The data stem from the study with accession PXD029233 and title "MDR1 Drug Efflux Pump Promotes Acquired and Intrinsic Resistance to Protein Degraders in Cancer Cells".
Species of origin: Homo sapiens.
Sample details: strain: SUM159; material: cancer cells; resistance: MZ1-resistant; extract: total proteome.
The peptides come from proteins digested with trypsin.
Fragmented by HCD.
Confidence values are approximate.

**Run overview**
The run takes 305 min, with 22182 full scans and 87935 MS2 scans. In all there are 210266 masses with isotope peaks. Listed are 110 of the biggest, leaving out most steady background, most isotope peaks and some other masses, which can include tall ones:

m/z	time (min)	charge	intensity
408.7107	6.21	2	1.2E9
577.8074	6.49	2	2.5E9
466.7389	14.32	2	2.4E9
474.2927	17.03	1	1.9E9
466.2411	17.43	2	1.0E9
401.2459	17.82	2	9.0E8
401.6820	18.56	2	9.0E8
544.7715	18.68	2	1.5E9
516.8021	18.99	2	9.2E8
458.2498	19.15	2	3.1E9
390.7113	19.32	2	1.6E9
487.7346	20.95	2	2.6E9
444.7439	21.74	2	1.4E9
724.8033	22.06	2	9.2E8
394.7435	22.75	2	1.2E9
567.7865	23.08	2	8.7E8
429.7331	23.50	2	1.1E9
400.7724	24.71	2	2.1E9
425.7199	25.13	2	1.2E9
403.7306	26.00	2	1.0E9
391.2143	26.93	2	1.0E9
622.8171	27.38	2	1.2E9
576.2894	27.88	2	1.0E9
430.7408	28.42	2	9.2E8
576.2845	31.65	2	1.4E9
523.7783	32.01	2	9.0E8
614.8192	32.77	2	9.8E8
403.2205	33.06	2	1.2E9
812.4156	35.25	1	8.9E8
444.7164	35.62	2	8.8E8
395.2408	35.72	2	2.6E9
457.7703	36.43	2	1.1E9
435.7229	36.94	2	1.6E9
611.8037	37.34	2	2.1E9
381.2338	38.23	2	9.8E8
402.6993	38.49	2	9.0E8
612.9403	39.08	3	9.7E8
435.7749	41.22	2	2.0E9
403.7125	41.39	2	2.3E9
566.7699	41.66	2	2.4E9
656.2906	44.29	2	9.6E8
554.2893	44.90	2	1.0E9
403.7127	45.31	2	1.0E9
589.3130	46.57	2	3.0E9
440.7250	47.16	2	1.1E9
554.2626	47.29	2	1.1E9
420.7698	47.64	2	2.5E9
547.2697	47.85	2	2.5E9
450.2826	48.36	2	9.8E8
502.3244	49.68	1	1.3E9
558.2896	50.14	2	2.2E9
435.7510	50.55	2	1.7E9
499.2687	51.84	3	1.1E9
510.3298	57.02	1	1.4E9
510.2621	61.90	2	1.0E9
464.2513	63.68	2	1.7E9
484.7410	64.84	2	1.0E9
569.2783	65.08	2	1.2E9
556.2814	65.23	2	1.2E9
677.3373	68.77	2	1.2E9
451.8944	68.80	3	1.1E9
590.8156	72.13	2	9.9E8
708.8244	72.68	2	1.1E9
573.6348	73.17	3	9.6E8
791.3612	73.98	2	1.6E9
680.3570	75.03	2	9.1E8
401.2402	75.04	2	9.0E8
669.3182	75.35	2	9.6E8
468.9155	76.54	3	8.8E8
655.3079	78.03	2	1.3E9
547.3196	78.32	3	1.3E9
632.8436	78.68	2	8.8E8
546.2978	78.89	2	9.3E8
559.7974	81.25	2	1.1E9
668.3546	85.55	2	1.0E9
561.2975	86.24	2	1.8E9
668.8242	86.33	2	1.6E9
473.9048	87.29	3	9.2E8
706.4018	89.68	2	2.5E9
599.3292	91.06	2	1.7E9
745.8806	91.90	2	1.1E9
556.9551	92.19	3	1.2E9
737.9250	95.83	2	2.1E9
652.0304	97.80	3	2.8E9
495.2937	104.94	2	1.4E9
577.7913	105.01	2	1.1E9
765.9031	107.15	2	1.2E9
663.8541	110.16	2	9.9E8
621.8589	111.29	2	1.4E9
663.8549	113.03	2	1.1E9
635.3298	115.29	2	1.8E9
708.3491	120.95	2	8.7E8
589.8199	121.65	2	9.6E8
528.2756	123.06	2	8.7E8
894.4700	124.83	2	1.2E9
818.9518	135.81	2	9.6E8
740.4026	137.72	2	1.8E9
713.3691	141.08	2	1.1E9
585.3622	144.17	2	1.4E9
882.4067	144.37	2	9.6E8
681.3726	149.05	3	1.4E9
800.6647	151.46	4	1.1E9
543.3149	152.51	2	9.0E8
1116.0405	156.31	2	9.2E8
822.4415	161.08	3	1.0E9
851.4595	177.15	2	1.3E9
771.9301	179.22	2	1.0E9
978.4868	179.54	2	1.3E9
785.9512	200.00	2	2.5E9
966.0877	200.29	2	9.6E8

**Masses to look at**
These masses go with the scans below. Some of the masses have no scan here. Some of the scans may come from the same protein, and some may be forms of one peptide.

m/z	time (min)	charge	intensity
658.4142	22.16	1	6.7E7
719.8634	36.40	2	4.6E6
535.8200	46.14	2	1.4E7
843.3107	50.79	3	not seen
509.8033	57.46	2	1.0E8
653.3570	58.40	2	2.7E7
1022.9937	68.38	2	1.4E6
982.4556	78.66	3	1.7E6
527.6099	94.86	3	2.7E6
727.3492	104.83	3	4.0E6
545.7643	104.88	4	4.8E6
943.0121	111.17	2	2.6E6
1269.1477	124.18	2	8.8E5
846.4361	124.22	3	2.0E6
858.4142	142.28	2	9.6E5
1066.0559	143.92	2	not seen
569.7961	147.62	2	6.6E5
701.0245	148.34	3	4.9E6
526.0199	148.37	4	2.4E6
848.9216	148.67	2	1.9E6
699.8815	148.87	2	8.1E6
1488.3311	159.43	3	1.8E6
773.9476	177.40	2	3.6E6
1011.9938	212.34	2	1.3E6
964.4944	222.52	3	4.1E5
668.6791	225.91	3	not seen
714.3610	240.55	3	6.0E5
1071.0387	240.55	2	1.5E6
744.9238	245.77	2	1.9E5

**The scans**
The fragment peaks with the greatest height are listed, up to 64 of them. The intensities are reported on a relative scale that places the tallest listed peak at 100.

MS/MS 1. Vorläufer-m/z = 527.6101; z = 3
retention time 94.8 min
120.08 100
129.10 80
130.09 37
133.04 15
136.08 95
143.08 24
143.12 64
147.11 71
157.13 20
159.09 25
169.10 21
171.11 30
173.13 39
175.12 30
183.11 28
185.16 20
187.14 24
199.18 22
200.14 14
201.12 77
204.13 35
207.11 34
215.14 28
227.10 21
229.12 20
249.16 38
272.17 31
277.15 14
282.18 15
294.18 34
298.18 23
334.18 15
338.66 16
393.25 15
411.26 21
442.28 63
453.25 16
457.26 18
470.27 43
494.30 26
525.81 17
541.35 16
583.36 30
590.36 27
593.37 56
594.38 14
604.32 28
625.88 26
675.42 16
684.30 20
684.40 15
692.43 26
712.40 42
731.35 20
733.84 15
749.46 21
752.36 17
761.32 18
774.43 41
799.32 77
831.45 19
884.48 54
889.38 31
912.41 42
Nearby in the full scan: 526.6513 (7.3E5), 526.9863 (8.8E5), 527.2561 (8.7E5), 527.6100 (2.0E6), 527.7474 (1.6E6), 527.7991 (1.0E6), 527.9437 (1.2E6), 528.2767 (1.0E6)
Peptide: DPDRGYGAGVVTVFK
Chance of being right: 99%
Protein: ADP-ribosylhydrolase ARH3 (ADPRS, Q9NX46)
Annotated peaks: 120.08 immonium F | 129.10 y1-H2O | 130.09 y1-NH3 | 136.08 immonium Y | 147.11 y1 | 277.15 y2-NH3 | 294.18 y2 | 393.25 y3 | 494.30 y4 | 593.37 y5 | 692.43 y6 | 749.46 y7 | 761.32 b7 | 889.38 b9

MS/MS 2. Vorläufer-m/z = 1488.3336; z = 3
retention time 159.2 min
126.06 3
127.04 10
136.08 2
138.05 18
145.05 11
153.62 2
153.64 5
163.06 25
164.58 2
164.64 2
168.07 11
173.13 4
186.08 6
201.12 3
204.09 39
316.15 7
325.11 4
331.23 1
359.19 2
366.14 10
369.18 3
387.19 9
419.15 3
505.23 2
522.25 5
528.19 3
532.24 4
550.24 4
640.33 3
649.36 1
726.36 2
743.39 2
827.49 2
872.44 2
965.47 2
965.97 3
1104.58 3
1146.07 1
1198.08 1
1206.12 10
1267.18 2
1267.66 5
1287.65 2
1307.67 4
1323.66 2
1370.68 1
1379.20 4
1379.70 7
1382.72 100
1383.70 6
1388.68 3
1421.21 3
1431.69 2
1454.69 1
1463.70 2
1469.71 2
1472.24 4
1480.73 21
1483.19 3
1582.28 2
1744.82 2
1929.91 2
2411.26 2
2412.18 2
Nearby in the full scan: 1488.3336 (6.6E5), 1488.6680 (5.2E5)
Peptide: SLDAYPILNQAQALENHTEVQFQK plus an N-glycan near 1705 Da; its composition is open, taking the precursor as the M+1 isotope peak
Chance of being right: 90%
Protein: Integrin alpha-3 (ITGA3, P26006)
Annotated peaks: 136.08 immonium Y | 138.05 oxonium HexNAc fragment | 168.07 oxonium HexNAc-2H2O | 173.13 a2 | 186.08 oxonium HexNAc-H2O | 201.12 b2 | 204.09 oxonium HexNAc | 316.15 b3 | 359.19 a4 | 366.14 oxonium HexHexNAc | 369.18 b4-H2O | 387.19 b4 | 528.19 oxonium Hex2HexNAc | 532.24 b5-H2O | 649.36 y5 | 1104.58 y19 2+ | 1379.20 Y0 2+ | 1379.70 Y0 2+ isotope | 1480.73 Y1 2+ | 1582.28 Y2 2+

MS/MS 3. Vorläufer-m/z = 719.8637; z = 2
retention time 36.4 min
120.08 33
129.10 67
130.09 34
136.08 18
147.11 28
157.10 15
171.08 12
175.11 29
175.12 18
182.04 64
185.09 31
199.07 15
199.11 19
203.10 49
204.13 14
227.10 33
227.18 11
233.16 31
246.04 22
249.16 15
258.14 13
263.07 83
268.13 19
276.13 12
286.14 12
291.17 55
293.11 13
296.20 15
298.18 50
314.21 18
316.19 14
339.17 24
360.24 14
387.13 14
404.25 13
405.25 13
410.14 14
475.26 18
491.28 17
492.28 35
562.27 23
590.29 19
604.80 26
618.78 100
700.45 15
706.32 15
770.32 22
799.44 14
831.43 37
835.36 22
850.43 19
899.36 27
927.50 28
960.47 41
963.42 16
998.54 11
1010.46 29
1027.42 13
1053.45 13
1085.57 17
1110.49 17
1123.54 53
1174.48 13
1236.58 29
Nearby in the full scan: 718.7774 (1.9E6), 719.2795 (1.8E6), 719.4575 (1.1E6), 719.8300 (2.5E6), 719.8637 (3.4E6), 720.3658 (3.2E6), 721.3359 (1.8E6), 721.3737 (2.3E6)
Peptide: TTIYEIQDDRGK
Chance of being right: 99%
Protein: Gamma-interferon-inducible protein 16 (IFI16, Q16666)
Annotated peaks: 129.10 y1-H2O | 130.09 y1-NH3 | 136.08 immonium Y | 147.11 y1 | 175.11 a2 | 185.09 b2-H2O | 203.10 b2 | 204.13 y2 | 298.18 b3-H2O | 316.19 b3 | 360.24 y3 | 475.26 y4 | 562.27 y9 2+ | 590.29 y5 | 831.43 y7 | 960.47 y8 | 1123.54 y9

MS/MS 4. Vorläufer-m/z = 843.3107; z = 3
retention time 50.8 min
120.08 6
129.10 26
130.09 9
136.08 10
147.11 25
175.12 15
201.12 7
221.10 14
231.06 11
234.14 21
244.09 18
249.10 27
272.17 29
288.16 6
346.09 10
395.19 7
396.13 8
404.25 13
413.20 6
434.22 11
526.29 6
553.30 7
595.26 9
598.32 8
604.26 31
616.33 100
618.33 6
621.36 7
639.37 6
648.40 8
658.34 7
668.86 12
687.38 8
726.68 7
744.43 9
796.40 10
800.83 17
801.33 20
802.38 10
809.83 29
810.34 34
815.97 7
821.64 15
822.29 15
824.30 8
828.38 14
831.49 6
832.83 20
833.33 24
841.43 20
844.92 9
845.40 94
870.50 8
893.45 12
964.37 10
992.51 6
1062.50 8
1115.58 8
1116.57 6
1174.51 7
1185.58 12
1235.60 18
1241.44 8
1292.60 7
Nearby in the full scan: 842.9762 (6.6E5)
Peptide: QHM(ox)ENEMAHYAC(cam)DC(cam)WDAESK
Chance of being right: 50%
Competing matches: QHMENEM(ox)AHYAC(cam)DC(cam)WDAESK, probability 10%
The doubt is over which residue is modified.
Protein: Glycine--tRNA ligase (GARS1, P41250), if the peptide is right
Annotated peaks (first sequence): 129.10 y1-H2O | 130.09 y1-NH3 | 136.08 immonium Y | 147.11 y1 | 234.14 y2 | 249.10 b2-NH3 | 396.13 b3-NH3 | 434.22 y4 | 1241.44 y10

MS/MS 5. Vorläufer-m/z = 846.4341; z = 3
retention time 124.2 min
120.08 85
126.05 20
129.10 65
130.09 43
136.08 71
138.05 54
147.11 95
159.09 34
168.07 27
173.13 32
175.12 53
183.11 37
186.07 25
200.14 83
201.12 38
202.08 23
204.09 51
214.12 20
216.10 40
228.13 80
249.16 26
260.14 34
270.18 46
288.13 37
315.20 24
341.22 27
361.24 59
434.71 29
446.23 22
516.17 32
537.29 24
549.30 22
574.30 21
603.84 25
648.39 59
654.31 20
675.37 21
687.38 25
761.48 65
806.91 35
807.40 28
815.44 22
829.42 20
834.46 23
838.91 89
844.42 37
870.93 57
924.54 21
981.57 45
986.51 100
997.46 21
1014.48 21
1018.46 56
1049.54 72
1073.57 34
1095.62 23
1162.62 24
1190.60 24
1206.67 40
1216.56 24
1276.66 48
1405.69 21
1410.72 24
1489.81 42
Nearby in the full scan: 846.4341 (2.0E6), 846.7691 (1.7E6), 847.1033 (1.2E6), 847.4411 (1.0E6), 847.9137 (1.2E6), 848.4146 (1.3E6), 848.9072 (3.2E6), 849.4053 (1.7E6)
Peptide: QVLSNENTQLNSNNGYLSTVTIK
Chance of being right: 99%
Protein: Complement C3 (C3, Q2UVX4, Bos taurus), a common contaminant
Annotated peaks: 129.10 y1-H2O | 130.09 y1-NH3 | 136.08 immonium Y | 147.11 y1 | 200.14 a2 | 228.13 b2 | 341.22 b3 | 361.24 y3 | 648.39 y6 | 654.31 b6-NH3 | 761.48 y7 | 924.54 y8 | 981.57 y9 | 997.46 b9-NH3 | 1014.48 b9 | 1410.72 y13

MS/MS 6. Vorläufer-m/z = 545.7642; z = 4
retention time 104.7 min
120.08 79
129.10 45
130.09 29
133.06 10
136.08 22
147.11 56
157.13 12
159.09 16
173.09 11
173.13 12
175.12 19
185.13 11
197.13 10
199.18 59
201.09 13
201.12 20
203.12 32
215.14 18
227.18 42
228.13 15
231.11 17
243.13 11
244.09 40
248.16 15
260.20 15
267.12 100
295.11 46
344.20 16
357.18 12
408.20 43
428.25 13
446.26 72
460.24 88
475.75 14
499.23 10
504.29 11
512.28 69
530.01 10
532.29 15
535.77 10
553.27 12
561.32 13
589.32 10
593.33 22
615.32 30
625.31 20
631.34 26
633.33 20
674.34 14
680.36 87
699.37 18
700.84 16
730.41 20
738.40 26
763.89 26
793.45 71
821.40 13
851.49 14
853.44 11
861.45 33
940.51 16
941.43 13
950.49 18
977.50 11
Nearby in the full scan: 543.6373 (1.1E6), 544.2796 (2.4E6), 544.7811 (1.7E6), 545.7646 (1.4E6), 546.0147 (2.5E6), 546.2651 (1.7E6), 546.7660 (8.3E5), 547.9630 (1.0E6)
Peptide: VREFTM(ox)AEIEHFVDPSEK
Chance of being right: 90%
Protein: Glycine--tRNA ligase (GARS1, P41250)
Annotated peaks: 120.08 b2-NH3 2+ | 129.10 y1-H2O | 130.09 y1-NH3 | 147.11 y1 | 173.09 y3-H2O 2+ | 460.24 y4 | 499.23 internal HFVD | 532.29 b4 | 615.32 b5-H2O | 633.33 b5 | 674.34 y6 | 700.84 y12 2+ | 821.40 y7 | 941.43 y8-NH3

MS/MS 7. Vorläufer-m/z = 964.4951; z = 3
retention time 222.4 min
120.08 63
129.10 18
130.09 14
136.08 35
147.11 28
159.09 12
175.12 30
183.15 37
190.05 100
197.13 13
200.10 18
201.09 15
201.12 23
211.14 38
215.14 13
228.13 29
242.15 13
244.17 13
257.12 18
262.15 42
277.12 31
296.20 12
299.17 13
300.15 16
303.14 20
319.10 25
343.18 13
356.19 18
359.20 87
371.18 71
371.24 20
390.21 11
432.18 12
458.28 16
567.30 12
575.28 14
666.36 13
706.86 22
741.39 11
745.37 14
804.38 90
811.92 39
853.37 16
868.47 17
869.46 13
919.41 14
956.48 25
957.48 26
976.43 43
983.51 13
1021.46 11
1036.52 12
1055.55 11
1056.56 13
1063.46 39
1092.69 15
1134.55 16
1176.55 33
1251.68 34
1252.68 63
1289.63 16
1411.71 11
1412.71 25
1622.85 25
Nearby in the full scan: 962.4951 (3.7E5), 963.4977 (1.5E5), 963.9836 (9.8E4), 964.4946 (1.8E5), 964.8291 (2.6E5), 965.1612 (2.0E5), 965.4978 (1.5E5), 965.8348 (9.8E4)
Peptide: FEINAYDPAIVQQLILSGDPSSGVDSR
Chance of being right: 90%
Protein: Dual E2 ubiquitin-conjugating enzyme/E3 ubiquitin-protein ligase BIRC6 (BIRC6, Q9NR09)
Annotated peaks: 120.08 immonium F | 136.08 immonium Y | 175.12 y1 | 262.15 y2 | 277.12 b2 | 299.17 internal INA | 356.19 internal VQQ | 390.21 b3 | 575.28 b5 | 804.38 y8 | 853.37 b7 | 919.41 y9 | 976.43 y10 | 1021.46 b9 | 1063.46 y11 | 1134.55 b10 | 1176.55 y12 | 1289.63 y13

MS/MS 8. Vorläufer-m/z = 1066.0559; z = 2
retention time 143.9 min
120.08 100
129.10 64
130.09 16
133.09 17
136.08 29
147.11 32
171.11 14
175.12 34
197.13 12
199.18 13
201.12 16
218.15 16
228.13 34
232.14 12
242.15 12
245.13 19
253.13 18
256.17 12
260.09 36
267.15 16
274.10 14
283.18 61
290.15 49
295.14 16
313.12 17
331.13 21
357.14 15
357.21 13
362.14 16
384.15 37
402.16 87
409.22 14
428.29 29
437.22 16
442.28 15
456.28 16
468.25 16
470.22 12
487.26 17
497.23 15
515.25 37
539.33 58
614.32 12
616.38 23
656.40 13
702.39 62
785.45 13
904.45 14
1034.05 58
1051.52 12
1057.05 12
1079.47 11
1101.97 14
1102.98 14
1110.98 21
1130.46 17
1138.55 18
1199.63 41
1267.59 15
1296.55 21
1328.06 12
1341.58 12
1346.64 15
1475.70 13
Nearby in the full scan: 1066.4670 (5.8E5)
Peptide: KLDVSIEM(ox)PEELDISQLR
Chance of being right: 90%
Protein: Ubiquitin carboxyl-terminal hydrolase 5 (USP5, P45974)
Annotated peaks: 175.12 y1 | 357.21 b3 | 428.29 a4 | 456.28 b4 | 616.38 y5 | 656.40 b6 | 785.45 b7 | 1034.05 p-CH4SO 2+ | 1057.05 p-H2O 2+ | 1199.63 y10 | 1346.64 y11 | 1475.70 y12

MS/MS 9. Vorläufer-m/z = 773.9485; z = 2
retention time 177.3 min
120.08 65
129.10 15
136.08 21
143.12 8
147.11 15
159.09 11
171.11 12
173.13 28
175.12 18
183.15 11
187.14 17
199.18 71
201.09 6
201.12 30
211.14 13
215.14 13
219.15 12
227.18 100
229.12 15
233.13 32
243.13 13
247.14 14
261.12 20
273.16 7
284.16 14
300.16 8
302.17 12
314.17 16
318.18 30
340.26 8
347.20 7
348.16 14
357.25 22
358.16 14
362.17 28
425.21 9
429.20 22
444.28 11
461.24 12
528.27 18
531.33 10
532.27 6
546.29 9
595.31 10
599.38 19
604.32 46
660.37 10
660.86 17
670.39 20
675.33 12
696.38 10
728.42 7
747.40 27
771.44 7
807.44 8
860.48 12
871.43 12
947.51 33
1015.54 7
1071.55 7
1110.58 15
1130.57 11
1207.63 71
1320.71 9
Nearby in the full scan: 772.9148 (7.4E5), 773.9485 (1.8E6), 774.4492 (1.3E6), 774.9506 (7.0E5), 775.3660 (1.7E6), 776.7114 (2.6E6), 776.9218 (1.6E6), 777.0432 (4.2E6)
Peptide: LILPYSLSEAITAR
Chance of being right: 99%
Protein: Unconventional myosin-IXb (MYO9B, Q13459)
Annotated peaks: 136.08 immonium Y | 173.13 internal SL-CO | 175.12 y1 | 183.15 internal LP-CO | 187.14 internal IT-CO | 199.18 a2 | 201.09 internal EA | 201.12 internal SL | 211.14 internal LP | 215.14 internal IT | 227.18 b2 | 233.13 internal PY-CO | 261.12 internal PY | 314.17 internal EAI | 340.26 b3 | 347.20 y3 | 348.16 internal PYS | 461.24 internal LPYS | 531.33 y5 | 595.31 y11-H2O 2+ | 604.32 y11 2+ | 660.37 y6 | 660.86 y12 2+ | 747.40 y7 | 860.48 y8 | 947.51 y9 | 1110.58 y10 | 1207.63 y11 | 1320.71 y12

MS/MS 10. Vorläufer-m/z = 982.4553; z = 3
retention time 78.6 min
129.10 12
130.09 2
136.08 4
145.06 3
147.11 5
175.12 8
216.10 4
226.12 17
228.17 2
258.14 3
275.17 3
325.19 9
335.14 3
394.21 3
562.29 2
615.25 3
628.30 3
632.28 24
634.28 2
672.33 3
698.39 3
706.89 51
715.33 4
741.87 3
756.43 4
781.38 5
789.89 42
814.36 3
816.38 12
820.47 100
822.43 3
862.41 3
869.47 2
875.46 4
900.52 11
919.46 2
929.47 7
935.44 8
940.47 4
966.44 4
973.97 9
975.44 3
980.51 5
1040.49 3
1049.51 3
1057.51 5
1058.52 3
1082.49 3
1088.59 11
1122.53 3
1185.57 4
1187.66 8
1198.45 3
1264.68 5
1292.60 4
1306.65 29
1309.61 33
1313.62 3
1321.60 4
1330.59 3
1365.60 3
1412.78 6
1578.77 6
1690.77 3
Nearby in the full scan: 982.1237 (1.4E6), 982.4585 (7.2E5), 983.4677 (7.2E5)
Peptide: none found

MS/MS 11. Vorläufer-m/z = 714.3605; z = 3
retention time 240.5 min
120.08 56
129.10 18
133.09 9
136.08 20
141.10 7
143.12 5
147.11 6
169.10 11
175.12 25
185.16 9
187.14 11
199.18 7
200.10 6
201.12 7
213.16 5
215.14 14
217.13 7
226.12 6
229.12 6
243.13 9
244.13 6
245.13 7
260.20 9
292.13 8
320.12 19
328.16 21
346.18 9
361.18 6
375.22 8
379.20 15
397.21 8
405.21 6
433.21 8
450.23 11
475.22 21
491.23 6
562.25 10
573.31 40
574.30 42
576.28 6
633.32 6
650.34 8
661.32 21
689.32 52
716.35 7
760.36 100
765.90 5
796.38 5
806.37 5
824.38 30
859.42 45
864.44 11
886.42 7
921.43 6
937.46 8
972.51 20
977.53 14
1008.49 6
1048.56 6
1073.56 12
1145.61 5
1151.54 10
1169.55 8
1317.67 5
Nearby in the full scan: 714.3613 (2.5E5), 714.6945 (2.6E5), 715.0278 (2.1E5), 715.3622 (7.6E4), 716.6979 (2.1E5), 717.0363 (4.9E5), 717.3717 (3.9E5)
Peptide: N(deam)GFLEVYPFTLVADVNADR
Chance of being right: 98%
Protein: Gamma-interferon-inducible protein 16 (IFI16, Q16666)
Annotated peaks: 120.08 immonium F | 136.08 immonium Y | 175.12 y1 | 185.16 internal LV-CO | 187.14 internal TL-CO | 201.12 internal EV-CO | 213.16 internal LV | 215.14 internal TL | 217.13 internal PF-CO | 229.12 internal EV | 243.13 internal LE | 245.13 internal PF | 292.13 a3 | 320.12 b3 | 328.16 internal PFT-H2O | 346.18 internal PFT | 361.18 y3 | 405.21 a4 | 433.21 b4 | 475.22 y4 | 562.25 b5 | 574.30 y5 | 633.32 a6 | 650.34 y12-H2O 2+ | 661.32 b6 | 689.32 y6 | 760.36 y7 | 806.37 b7-H2O | 824.38 b7 | 859.42 y8 | 921.43 b8 | 972.51 y9 | 1073.56 y10 | 1151.54 b10-H2O | 1169.55 b10 | 1317.67 y12

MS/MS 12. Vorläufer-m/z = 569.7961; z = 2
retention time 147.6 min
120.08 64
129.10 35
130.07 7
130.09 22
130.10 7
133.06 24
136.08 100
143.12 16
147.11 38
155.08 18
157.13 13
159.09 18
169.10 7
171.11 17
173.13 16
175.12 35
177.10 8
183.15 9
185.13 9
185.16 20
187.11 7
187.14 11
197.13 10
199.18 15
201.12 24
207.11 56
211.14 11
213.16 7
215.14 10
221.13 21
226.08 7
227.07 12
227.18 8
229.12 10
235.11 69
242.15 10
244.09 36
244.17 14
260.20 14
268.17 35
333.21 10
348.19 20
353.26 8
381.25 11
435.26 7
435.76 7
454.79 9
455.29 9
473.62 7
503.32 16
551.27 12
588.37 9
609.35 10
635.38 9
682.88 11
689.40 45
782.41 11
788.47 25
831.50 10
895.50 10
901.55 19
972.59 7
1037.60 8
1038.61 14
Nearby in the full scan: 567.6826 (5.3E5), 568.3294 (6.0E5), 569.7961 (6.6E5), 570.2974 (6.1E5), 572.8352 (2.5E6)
Peptide: DQLM(ox)FDLLK
Chance of being right: 99%
Protein: Dual E2 ubiquitin-conjugating enzyme/E3 ubiquitin-protein ligase BIRC6 (BIRC6, Q9NR09)
Annotated peaks: 120.08 immonium F | 129.10 y1-H2O | 130.09 y1-NH3 | 147.11 y1 | 226.08 b2-H2O | 227.07 b2-NH3 | 244.09 b2 | 260.20 y2 | 635.38 y5 | 782.41 y6 | 831.50 y7-CH4SO | 895.50 y7
Likely co-fragmented peptide: YALVWGLSVK (2+), giving 235.11 b2 | 333.21 y3 | 348.19 b3 | 503.32 y5 | 689.40 y6 | 788.47 y7 | 901.55 y8 | 972.59 y9

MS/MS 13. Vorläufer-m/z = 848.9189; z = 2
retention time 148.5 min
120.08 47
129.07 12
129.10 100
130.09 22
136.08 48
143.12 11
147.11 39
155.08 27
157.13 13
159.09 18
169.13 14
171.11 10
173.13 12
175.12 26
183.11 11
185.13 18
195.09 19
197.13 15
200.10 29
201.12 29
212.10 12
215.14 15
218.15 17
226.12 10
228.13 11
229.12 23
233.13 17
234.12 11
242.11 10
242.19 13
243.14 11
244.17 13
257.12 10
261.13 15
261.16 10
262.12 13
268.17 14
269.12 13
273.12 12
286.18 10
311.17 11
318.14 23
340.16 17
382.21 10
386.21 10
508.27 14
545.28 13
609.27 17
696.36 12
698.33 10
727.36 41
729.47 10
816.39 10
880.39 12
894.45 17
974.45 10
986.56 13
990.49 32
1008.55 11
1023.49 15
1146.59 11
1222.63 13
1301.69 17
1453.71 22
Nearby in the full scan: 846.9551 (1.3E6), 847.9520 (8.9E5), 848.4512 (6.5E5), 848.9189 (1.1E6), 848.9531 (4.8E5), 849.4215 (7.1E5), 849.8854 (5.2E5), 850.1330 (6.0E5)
Peptide: SGVEAFILGDVPM(ox)M(ox)AK
Chance of being right: 90%
Protein: Sorting nexin-33 (SNX33, Q8WV41)
Annotated peaks: 120.08 immonium F | 129.10 y1-H2O | 130.09 y1-NH3 | 147.11 y1 | 201.12 y2-NH3 | 218.15 y2 | 226.12 b3-H2O | 545.28 y10-NH3 2+ | 609.27 y5 | 727.36 y13 2+ | 816.39 y8-CH4SO | 880.39 y8 | 1453.71 y13

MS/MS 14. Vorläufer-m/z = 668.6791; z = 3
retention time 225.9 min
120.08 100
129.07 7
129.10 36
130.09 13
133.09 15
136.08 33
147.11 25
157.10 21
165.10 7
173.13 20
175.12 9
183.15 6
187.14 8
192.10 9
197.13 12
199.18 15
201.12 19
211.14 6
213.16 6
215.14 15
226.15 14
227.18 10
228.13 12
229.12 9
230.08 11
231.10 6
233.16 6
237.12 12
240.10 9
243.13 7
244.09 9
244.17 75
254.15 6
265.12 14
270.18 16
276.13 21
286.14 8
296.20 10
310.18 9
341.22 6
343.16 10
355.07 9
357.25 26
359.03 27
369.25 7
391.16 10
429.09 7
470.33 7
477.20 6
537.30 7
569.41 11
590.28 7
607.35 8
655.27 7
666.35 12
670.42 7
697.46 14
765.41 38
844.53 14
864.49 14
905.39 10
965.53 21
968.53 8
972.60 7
Peptide: YTFQDFTEQFQVLLPK
Chance of being right: 99%
Protein: Unconventional myosin-IXb (MYO9B, Q13459)
Annotated peaks: 120.08 immonium F | 129.10 y1-H2O | 130.09 y1-NH3 | 136.08 immonium Y | 147.11 y1 | 226.15 y2-H2O | 237.12 a2 | 244.17 y2 | 265.12 b2 | 341.22 internal QVL | 357.25 y3 | 391.16 internal FQD | 470.33 y4 | 569.41 y5 | 655.27 b5 | 697.46 y6 | 844.53 y7

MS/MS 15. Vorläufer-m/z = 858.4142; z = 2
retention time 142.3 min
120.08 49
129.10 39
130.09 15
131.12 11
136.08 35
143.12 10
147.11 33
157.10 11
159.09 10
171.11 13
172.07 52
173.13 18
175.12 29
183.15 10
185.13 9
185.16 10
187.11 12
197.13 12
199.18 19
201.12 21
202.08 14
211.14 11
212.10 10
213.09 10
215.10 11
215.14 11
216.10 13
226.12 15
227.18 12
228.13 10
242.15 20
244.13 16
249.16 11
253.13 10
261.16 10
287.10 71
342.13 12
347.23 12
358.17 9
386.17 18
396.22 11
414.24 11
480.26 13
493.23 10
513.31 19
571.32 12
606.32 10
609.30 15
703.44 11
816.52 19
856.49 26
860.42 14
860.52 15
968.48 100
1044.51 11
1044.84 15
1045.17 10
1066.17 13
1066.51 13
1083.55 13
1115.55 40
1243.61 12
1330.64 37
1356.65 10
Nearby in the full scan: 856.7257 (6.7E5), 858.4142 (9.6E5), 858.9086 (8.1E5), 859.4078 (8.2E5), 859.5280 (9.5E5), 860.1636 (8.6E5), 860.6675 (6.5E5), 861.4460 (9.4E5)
Peptide: NGDVSQFPYVEFTGR
Chance of being right: 90%
Protein: Transmembrane protein 106B (TMEM106B, Q9NUM4)
Annotated peaks: 120.08 immonium F | 136.08 immonium Y | 172.07 b2 | 175.12 y1 | 287.10 b3 | 358.17 a4 | 386.17 b4 | 480.26 y4 | 609.30 y5 | 968.48 y8 | 1115.55 y9 | 1243.61 y10 | 1330.64 y11

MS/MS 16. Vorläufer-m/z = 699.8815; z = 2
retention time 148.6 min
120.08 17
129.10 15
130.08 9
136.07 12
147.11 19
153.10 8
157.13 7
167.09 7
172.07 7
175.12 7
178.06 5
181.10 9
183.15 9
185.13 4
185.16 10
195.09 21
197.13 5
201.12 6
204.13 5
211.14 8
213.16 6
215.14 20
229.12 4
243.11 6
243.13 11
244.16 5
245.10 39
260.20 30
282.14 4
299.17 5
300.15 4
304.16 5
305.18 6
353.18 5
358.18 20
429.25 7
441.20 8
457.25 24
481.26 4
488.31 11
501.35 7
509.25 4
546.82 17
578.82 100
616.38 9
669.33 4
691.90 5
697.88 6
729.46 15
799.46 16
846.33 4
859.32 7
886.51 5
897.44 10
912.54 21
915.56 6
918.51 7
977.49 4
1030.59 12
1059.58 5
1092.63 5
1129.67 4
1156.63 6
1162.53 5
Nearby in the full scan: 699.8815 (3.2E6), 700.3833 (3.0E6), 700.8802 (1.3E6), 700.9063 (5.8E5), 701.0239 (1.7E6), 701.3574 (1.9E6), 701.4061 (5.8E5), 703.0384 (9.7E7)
Peptide: LEPM(ox)IVPDLDLK
Chance of being right: 99%
Protein: SEC23-interacting protein (SEC23IP, Q9Y6Y8)
Annotated peaks: 130.08 y1-NH3 | 147.11 y1 | 215.14 a2 | 243.13 b2 | 260.20 y2 | 358.18 internal PM(ox)I | 441.20 internal PDLD | 457.25 internal PM(ox)IV | 488.31 y4 | 546.82 y10-CH4SO 2+ | 578.82 y10 2+ | 669.33 internal PM(ox)IVPD | 799.46 y7 | 912.54 y8 | 1059.58 y9 | 1092.63 y10-CH4SO | 1156.63 y10

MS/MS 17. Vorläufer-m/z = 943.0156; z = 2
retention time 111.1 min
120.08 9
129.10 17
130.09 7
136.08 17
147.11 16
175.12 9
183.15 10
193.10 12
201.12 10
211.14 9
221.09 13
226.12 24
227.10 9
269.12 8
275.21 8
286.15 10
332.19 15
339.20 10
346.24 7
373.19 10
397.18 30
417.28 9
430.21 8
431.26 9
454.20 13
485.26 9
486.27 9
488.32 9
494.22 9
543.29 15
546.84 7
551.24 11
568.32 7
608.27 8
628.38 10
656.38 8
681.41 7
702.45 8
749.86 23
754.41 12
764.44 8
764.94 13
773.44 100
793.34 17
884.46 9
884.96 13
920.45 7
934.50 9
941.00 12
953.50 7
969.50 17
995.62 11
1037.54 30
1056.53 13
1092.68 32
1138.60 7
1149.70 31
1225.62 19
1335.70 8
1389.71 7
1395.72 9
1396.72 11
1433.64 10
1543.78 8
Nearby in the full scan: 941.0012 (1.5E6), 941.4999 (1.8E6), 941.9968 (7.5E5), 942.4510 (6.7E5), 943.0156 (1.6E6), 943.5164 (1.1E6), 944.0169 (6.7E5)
Peptide: (pyro)-QLDPGGGQGPPPVTLAAAKK
Chance of being right: 99%
Protein: Integrin alpha-3 (ITGA3, P26006)
Annotated peaks: 129.10 y1-H2O | 130.09 y1-NH3 | 147.11 y1 | 269.12 internal PGGG | 275.21 y2 | 346.24 y3 | 397.18 internal PGGGQ | 417.28 y4 | 454.20 internal PGGGQG | 488.32 y5 | 494.22 b5 | 546.84 y11 2+ | 551.24 b6 | 608.27 b7 | 702.45 y7 | 764.44 y17-H2O 2+ | 773.44 y17 2+ | 793.34 b9 | 934.50 p-NH3 2+ | 995.62 y10 | 1092.68 y11 | 1149.70 y12

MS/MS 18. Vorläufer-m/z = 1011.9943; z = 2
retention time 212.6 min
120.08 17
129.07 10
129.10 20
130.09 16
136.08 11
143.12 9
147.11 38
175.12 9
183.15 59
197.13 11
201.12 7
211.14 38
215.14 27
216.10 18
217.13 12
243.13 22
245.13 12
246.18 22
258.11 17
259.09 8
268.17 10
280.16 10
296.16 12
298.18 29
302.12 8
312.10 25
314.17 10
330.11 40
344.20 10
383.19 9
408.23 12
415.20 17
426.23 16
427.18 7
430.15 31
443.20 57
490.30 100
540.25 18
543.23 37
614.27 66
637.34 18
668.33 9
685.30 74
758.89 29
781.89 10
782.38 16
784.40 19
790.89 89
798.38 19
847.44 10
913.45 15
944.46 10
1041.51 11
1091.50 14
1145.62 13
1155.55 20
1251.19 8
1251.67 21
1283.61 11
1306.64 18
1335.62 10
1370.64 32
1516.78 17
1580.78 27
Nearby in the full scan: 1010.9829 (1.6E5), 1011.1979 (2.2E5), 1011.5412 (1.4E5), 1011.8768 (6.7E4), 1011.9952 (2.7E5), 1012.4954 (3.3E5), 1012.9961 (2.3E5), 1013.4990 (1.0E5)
Peptide: C(pyrocam)SVLPLSQNQEFM(ox)PFVK
Chance of being right: 70%
Protein: Glycine--tRNA ligase (GARS1, P41250), if the peptide is right
Annotated peaks: 120.08 immonium F | 129.10 y1-H2O | 130.09 y1-NH3 | 147.11 y1 | 183.15 internal LP-CO | 201.12 internal LS | 211.14 internal LP | 216.10 internal SQ | 217.13 internal PF-CO | 245.13 internal PF | 246.18 y2 | 258.11 internal QE | 280.16 internal PLS-H2O | 298.18 internal PLS | 302.12 a3 | 312.10 b3-H2O | 330.11 b3 | 344.20 internal PFV | 415.20 a4 | 426.23 internal PLSQ | 443.20 b4 | 490.30 y4 | 540.25 b5 | 637.34 y5 | 668.33 internal PLSQNQ | 758.89 y13-CH4SO 2+ | 781.89 y13-H2O 2+ | 782.38 y13-NH3 2+ | 784.40 y6 | 790.89 y13 2+ | 847.44 y14 2+ | 913.45 y7 | 1041.51 y8 | 1155.55 y9 | 1283.61 y10 | 1306.64 y11-CH4SO | 1370.64 y11 | 1516.78 y13-CH4SO | 1580.78 y13

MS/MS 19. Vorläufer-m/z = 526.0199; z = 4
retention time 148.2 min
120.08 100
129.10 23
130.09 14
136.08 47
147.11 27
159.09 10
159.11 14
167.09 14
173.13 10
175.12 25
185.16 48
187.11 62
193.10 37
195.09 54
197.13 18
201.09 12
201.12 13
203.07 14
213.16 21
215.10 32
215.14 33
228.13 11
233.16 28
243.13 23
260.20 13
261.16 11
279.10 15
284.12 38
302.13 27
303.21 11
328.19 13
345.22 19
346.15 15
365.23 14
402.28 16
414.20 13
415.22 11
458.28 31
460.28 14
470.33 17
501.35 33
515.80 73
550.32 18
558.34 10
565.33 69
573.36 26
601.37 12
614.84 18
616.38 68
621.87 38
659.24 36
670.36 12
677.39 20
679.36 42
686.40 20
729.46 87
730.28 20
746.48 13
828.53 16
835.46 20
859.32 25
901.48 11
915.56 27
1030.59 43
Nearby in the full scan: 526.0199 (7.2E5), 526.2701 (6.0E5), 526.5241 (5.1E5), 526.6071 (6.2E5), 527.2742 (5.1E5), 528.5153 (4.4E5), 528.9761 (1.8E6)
Peptide: LEDDFDEYIMVIENIIK with an M+2 precursor
Chance of being right: 85%
Protein: Complement C3 (C3, Q2UVX4, Bos taurus), a common contaminant
Annotated peaks: 120.08 immonium F | 129.10 y1-H2O | 130.09 y1-NH3 | 136.08 immonium Y | 147.11 y1 | 215.14 a2 | 243.13 b2 | 260.20 y2 | 365.23 y6 2+ | 616.38 y5 | 729.46 y6 | 828.53 y7

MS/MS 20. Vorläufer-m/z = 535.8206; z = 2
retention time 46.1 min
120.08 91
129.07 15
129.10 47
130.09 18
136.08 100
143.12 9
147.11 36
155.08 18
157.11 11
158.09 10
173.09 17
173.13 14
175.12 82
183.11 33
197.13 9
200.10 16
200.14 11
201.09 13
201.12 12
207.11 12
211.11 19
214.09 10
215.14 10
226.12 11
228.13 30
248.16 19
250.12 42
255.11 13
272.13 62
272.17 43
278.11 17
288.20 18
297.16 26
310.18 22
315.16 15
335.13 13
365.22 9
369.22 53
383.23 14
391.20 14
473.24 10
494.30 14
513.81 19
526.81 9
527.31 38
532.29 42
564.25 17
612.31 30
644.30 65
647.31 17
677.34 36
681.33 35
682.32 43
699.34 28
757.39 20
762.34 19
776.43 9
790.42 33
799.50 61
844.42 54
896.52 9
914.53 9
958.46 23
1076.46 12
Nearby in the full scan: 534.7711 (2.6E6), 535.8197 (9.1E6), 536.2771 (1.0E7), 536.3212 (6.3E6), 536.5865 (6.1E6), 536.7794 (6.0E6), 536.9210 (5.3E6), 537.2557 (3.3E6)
Peptide: RDPLTITVR
Chance of being right: 90%
Protein: Complement C3 (C3, Q2UVX4, Bos taurus), a common contaminant
Annotated peaks: 157.11 y1-H2O | 158.09 y1-NH3 | 175.12 y1 | 255.11 b2-NH3 | 272.13 b2 | 526.81 p-H2O 2+ | 527.31 p-NH3 2+ | 799.50 y7 | 896.52 b8 | 914.53 y8
Likely co-fragmented peptide: NYLLQC(cam)TR (2+), giving 278.11 b2 | 391.20 b3 | 564.25 y4 | 677.34 y5 | 790.42 y6

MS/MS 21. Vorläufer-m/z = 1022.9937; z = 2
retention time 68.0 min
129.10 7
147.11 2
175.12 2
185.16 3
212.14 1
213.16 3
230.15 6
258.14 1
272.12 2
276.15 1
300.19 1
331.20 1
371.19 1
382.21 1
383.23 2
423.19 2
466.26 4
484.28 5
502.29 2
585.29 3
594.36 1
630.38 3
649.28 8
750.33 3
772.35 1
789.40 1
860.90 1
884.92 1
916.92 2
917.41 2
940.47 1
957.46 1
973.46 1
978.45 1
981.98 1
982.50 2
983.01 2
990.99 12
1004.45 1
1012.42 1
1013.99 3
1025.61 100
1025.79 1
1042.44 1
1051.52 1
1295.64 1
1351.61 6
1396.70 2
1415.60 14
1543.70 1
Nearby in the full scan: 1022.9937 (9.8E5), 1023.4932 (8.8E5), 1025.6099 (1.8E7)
Peptide: VLSTTKPFEYETPEM(ox)EK
Chance of being right: 99%
Protein: Gamma-interferon-inducible protein 16 (IFI16, Q16666)
Annotated peaks: 129.10 y1-H2O | 147.11 y1 | 185.16 a2 | 213.16 b2 | 258.14 y2-H2O | 276.15 y2 | 300.19 b3 | 331.20 internal TTK | 383.23 b4-H2O | 423.19 y3 | 484.28 b5-H2O | 502.29 b5 | 585.29 y5-CH4SO | 630.38 b6 | 649.28 y5 | 750.33 y6 | 772.35 y12 2+ | 884.92 y15-CH4SO 2+ | 916.92 y15 2+ | 973.46 y16 2+ | 990.99 p-CH4SO 2+ | 1013.99 p-H2O 2+ | 1042.44 y8 | 1351.61 y11-CH4SO | 1396.70 b12 | 1415.60 y11 | 1543.70 y12

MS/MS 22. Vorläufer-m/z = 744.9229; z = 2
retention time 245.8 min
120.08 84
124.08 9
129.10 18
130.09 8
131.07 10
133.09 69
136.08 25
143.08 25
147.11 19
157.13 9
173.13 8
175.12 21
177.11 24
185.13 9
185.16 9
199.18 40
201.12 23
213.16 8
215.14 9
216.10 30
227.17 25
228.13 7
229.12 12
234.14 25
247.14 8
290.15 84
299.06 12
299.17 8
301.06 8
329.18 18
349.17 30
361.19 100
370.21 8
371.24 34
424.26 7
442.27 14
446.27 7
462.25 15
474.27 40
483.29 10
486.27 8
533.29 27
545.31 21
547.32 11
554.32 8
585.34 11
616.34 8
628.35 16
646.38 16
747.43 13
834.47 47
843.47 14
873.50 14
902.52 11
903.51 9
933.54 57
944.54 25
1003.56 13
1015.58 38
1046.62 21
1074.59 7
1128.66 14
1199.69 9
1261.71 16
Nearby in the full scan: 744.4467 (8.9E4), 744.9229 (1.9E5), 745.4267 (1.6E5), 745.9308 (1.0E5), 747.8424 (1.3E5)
Peptide: (carb)-VFALAANLIAIDSK
Chance of being right: 90%
Protein: Complement C3 (C3, Q2UVX4, Bos taurus), a common contaminant
Annotated peaks: 120.08 immonium F | 129.10 y1-H2O | 130.09 y1-NH3 | 143.08 b1 | 147.11 y1 | 157.13 internal AL-CO | 185.13 internal AL | 199.18 internal LI-CO | 201.12 internal ID-CO | 227.17 internal LI | 228.13 internal NL | 229.12 internal ID | 234.14 y2 | 290.15 b2 | 299.17 internal ANL | 349.17 y3 | 361.19 b3 | 370.21 internal LAAN | 446.27 a4 | 462.25 y4 | 474.27 b4 | 533.29 y5 | 545.31 b5 | 616.34 b6 | 646.38 y6 | 843.47 b8 | 873.50 y8 | 944.54 y9 | 1015.58 y10 | 1128.66 y11 | 1199.69 y12

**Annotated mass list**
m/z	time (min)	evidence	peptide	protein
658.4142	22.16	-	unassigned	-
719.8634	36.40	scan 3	TTIYEIQDDRGK	IFI16
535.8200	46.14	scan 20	RDPLTITVR	C3 of Bos taurus, a contaminant
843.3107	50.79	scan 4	QHM(ox)ENEMAHYAC(cam)DC(cam)WDAESK (only a guess)	GARS1, if the peptide is right
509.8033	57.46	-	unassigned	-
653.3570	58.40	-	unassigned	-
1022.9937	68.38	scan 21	VLSTTKPFEYETPEM(ox)EK	IFI16
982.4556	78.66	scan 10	unassigned	-
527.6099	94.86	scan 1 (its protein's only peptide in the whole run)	DPDRGYGAGVVTVFK	ADPRS (rests on one peptide)
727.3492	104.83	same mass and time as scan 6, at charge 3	VREFTM(ox)AEIEHFVDPSEK	GARS1
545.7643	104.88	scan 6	VREFTM(ox)AEIEHFVDPSEK	GARS1
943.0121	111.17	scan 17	(pyro)-QLDPGGGQGPPPVTLAAAKK	ITGA3
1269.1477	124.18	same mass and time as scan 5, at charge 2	QVLSNENTQLNSNNGYLSTVTIK	C3 of Bos taurus, a contaminant
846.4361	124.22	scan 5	QVLSNENTQLNSNNGYLSTVTIK	C3 of Bos taurus, a contaminant
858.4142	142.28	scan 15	NGDVSQFPYVEFTGR	TMEM106B
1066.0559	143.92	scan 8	KLDVSIEM(ox)PEELDISQLR	USP5
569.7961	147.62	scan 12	DQLM(ox)FDLLK	BIRC6
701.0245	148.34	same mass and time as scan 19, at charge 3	LEDDFDEYIMVIENIIK with an M+2 precursor	C3 of Bos taurus, a contaminant
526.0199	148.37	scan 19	LEDDFDEYIMVIENIIK with an M+2 precursor	C3 of Bos taurus, a contaminant
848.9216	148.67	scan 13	SGVEAFILGDVPM(ox)M(ox)AK	SNX33
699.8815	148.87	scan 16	LEPM(ox)IVPDLDLK	SEC23IP
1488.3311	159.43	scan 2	SLDAYPILNQAQALENHTEVQFQK, glycosylated (about 1705 Da of glycan, composition uncertain), taking the precursor as the M+1 isotope peak	ITGA3
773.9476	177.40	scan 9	LILPYSLSEAITAR	MYO9B
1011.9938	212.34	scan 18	C(pyrocam)SVLPLSQNQEFM(ox)PFVK (uncertain)	GARS1, if the peptide is right
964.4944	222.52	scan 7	FEINAYDPAIVQQLILSGDPSSGVDSR	BIRC6
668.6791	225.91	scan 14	YTFQDFTEQFQVLLPK	MYO9B
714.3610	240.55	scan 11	N(deam)GFLEVYPFTLVADVNADR	IFI16
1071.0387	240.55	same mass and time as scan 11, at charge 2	N(deam)GFLEVYPFTLVADVNADR	IFI16
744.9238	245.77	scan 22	(carb)-VFALAANLIAIDSK	C3 of Bos taurus, a contaminant

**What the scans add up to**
- Scans 2 and 17: 2 peptides of Integrin alpha-3 (ITGA3, P26006). These scans cover residues 590-613 and 876-895 of its 1051 residues.
- Scans 3, 11 and 21: 3 peptides of Gamma-interferon-inducible protein 16 (IFI16, Q16666). These scans cover residues 209-225, 331-342 and 639-657 of its 785 residues.
- Scans 5, 19, 20 and 22: 4 peptides of Complement C3 (C3, Q2UVX4, Bos taurus), a common contaminant. These scans cover residues 67-89, 415-423, 1084-1097 and 1552-1568 of its 1661 residues.
- Scans 7 and 12: 2 peptides of Dual E2 ubiquitin-conjugating enzyme/E3 ubiquitin-protein ligase BIRC6 (BIRC6, Q9NR09). These scans cover residues 424-450 and 2916-2924 of its 4857 residues.
- Scans 9 and 14: 2 peptides of Unconventional myosin-IXb (MYO9B, Q13459). These scans cover residues 465-478 and 893-908 of its 2157 residues.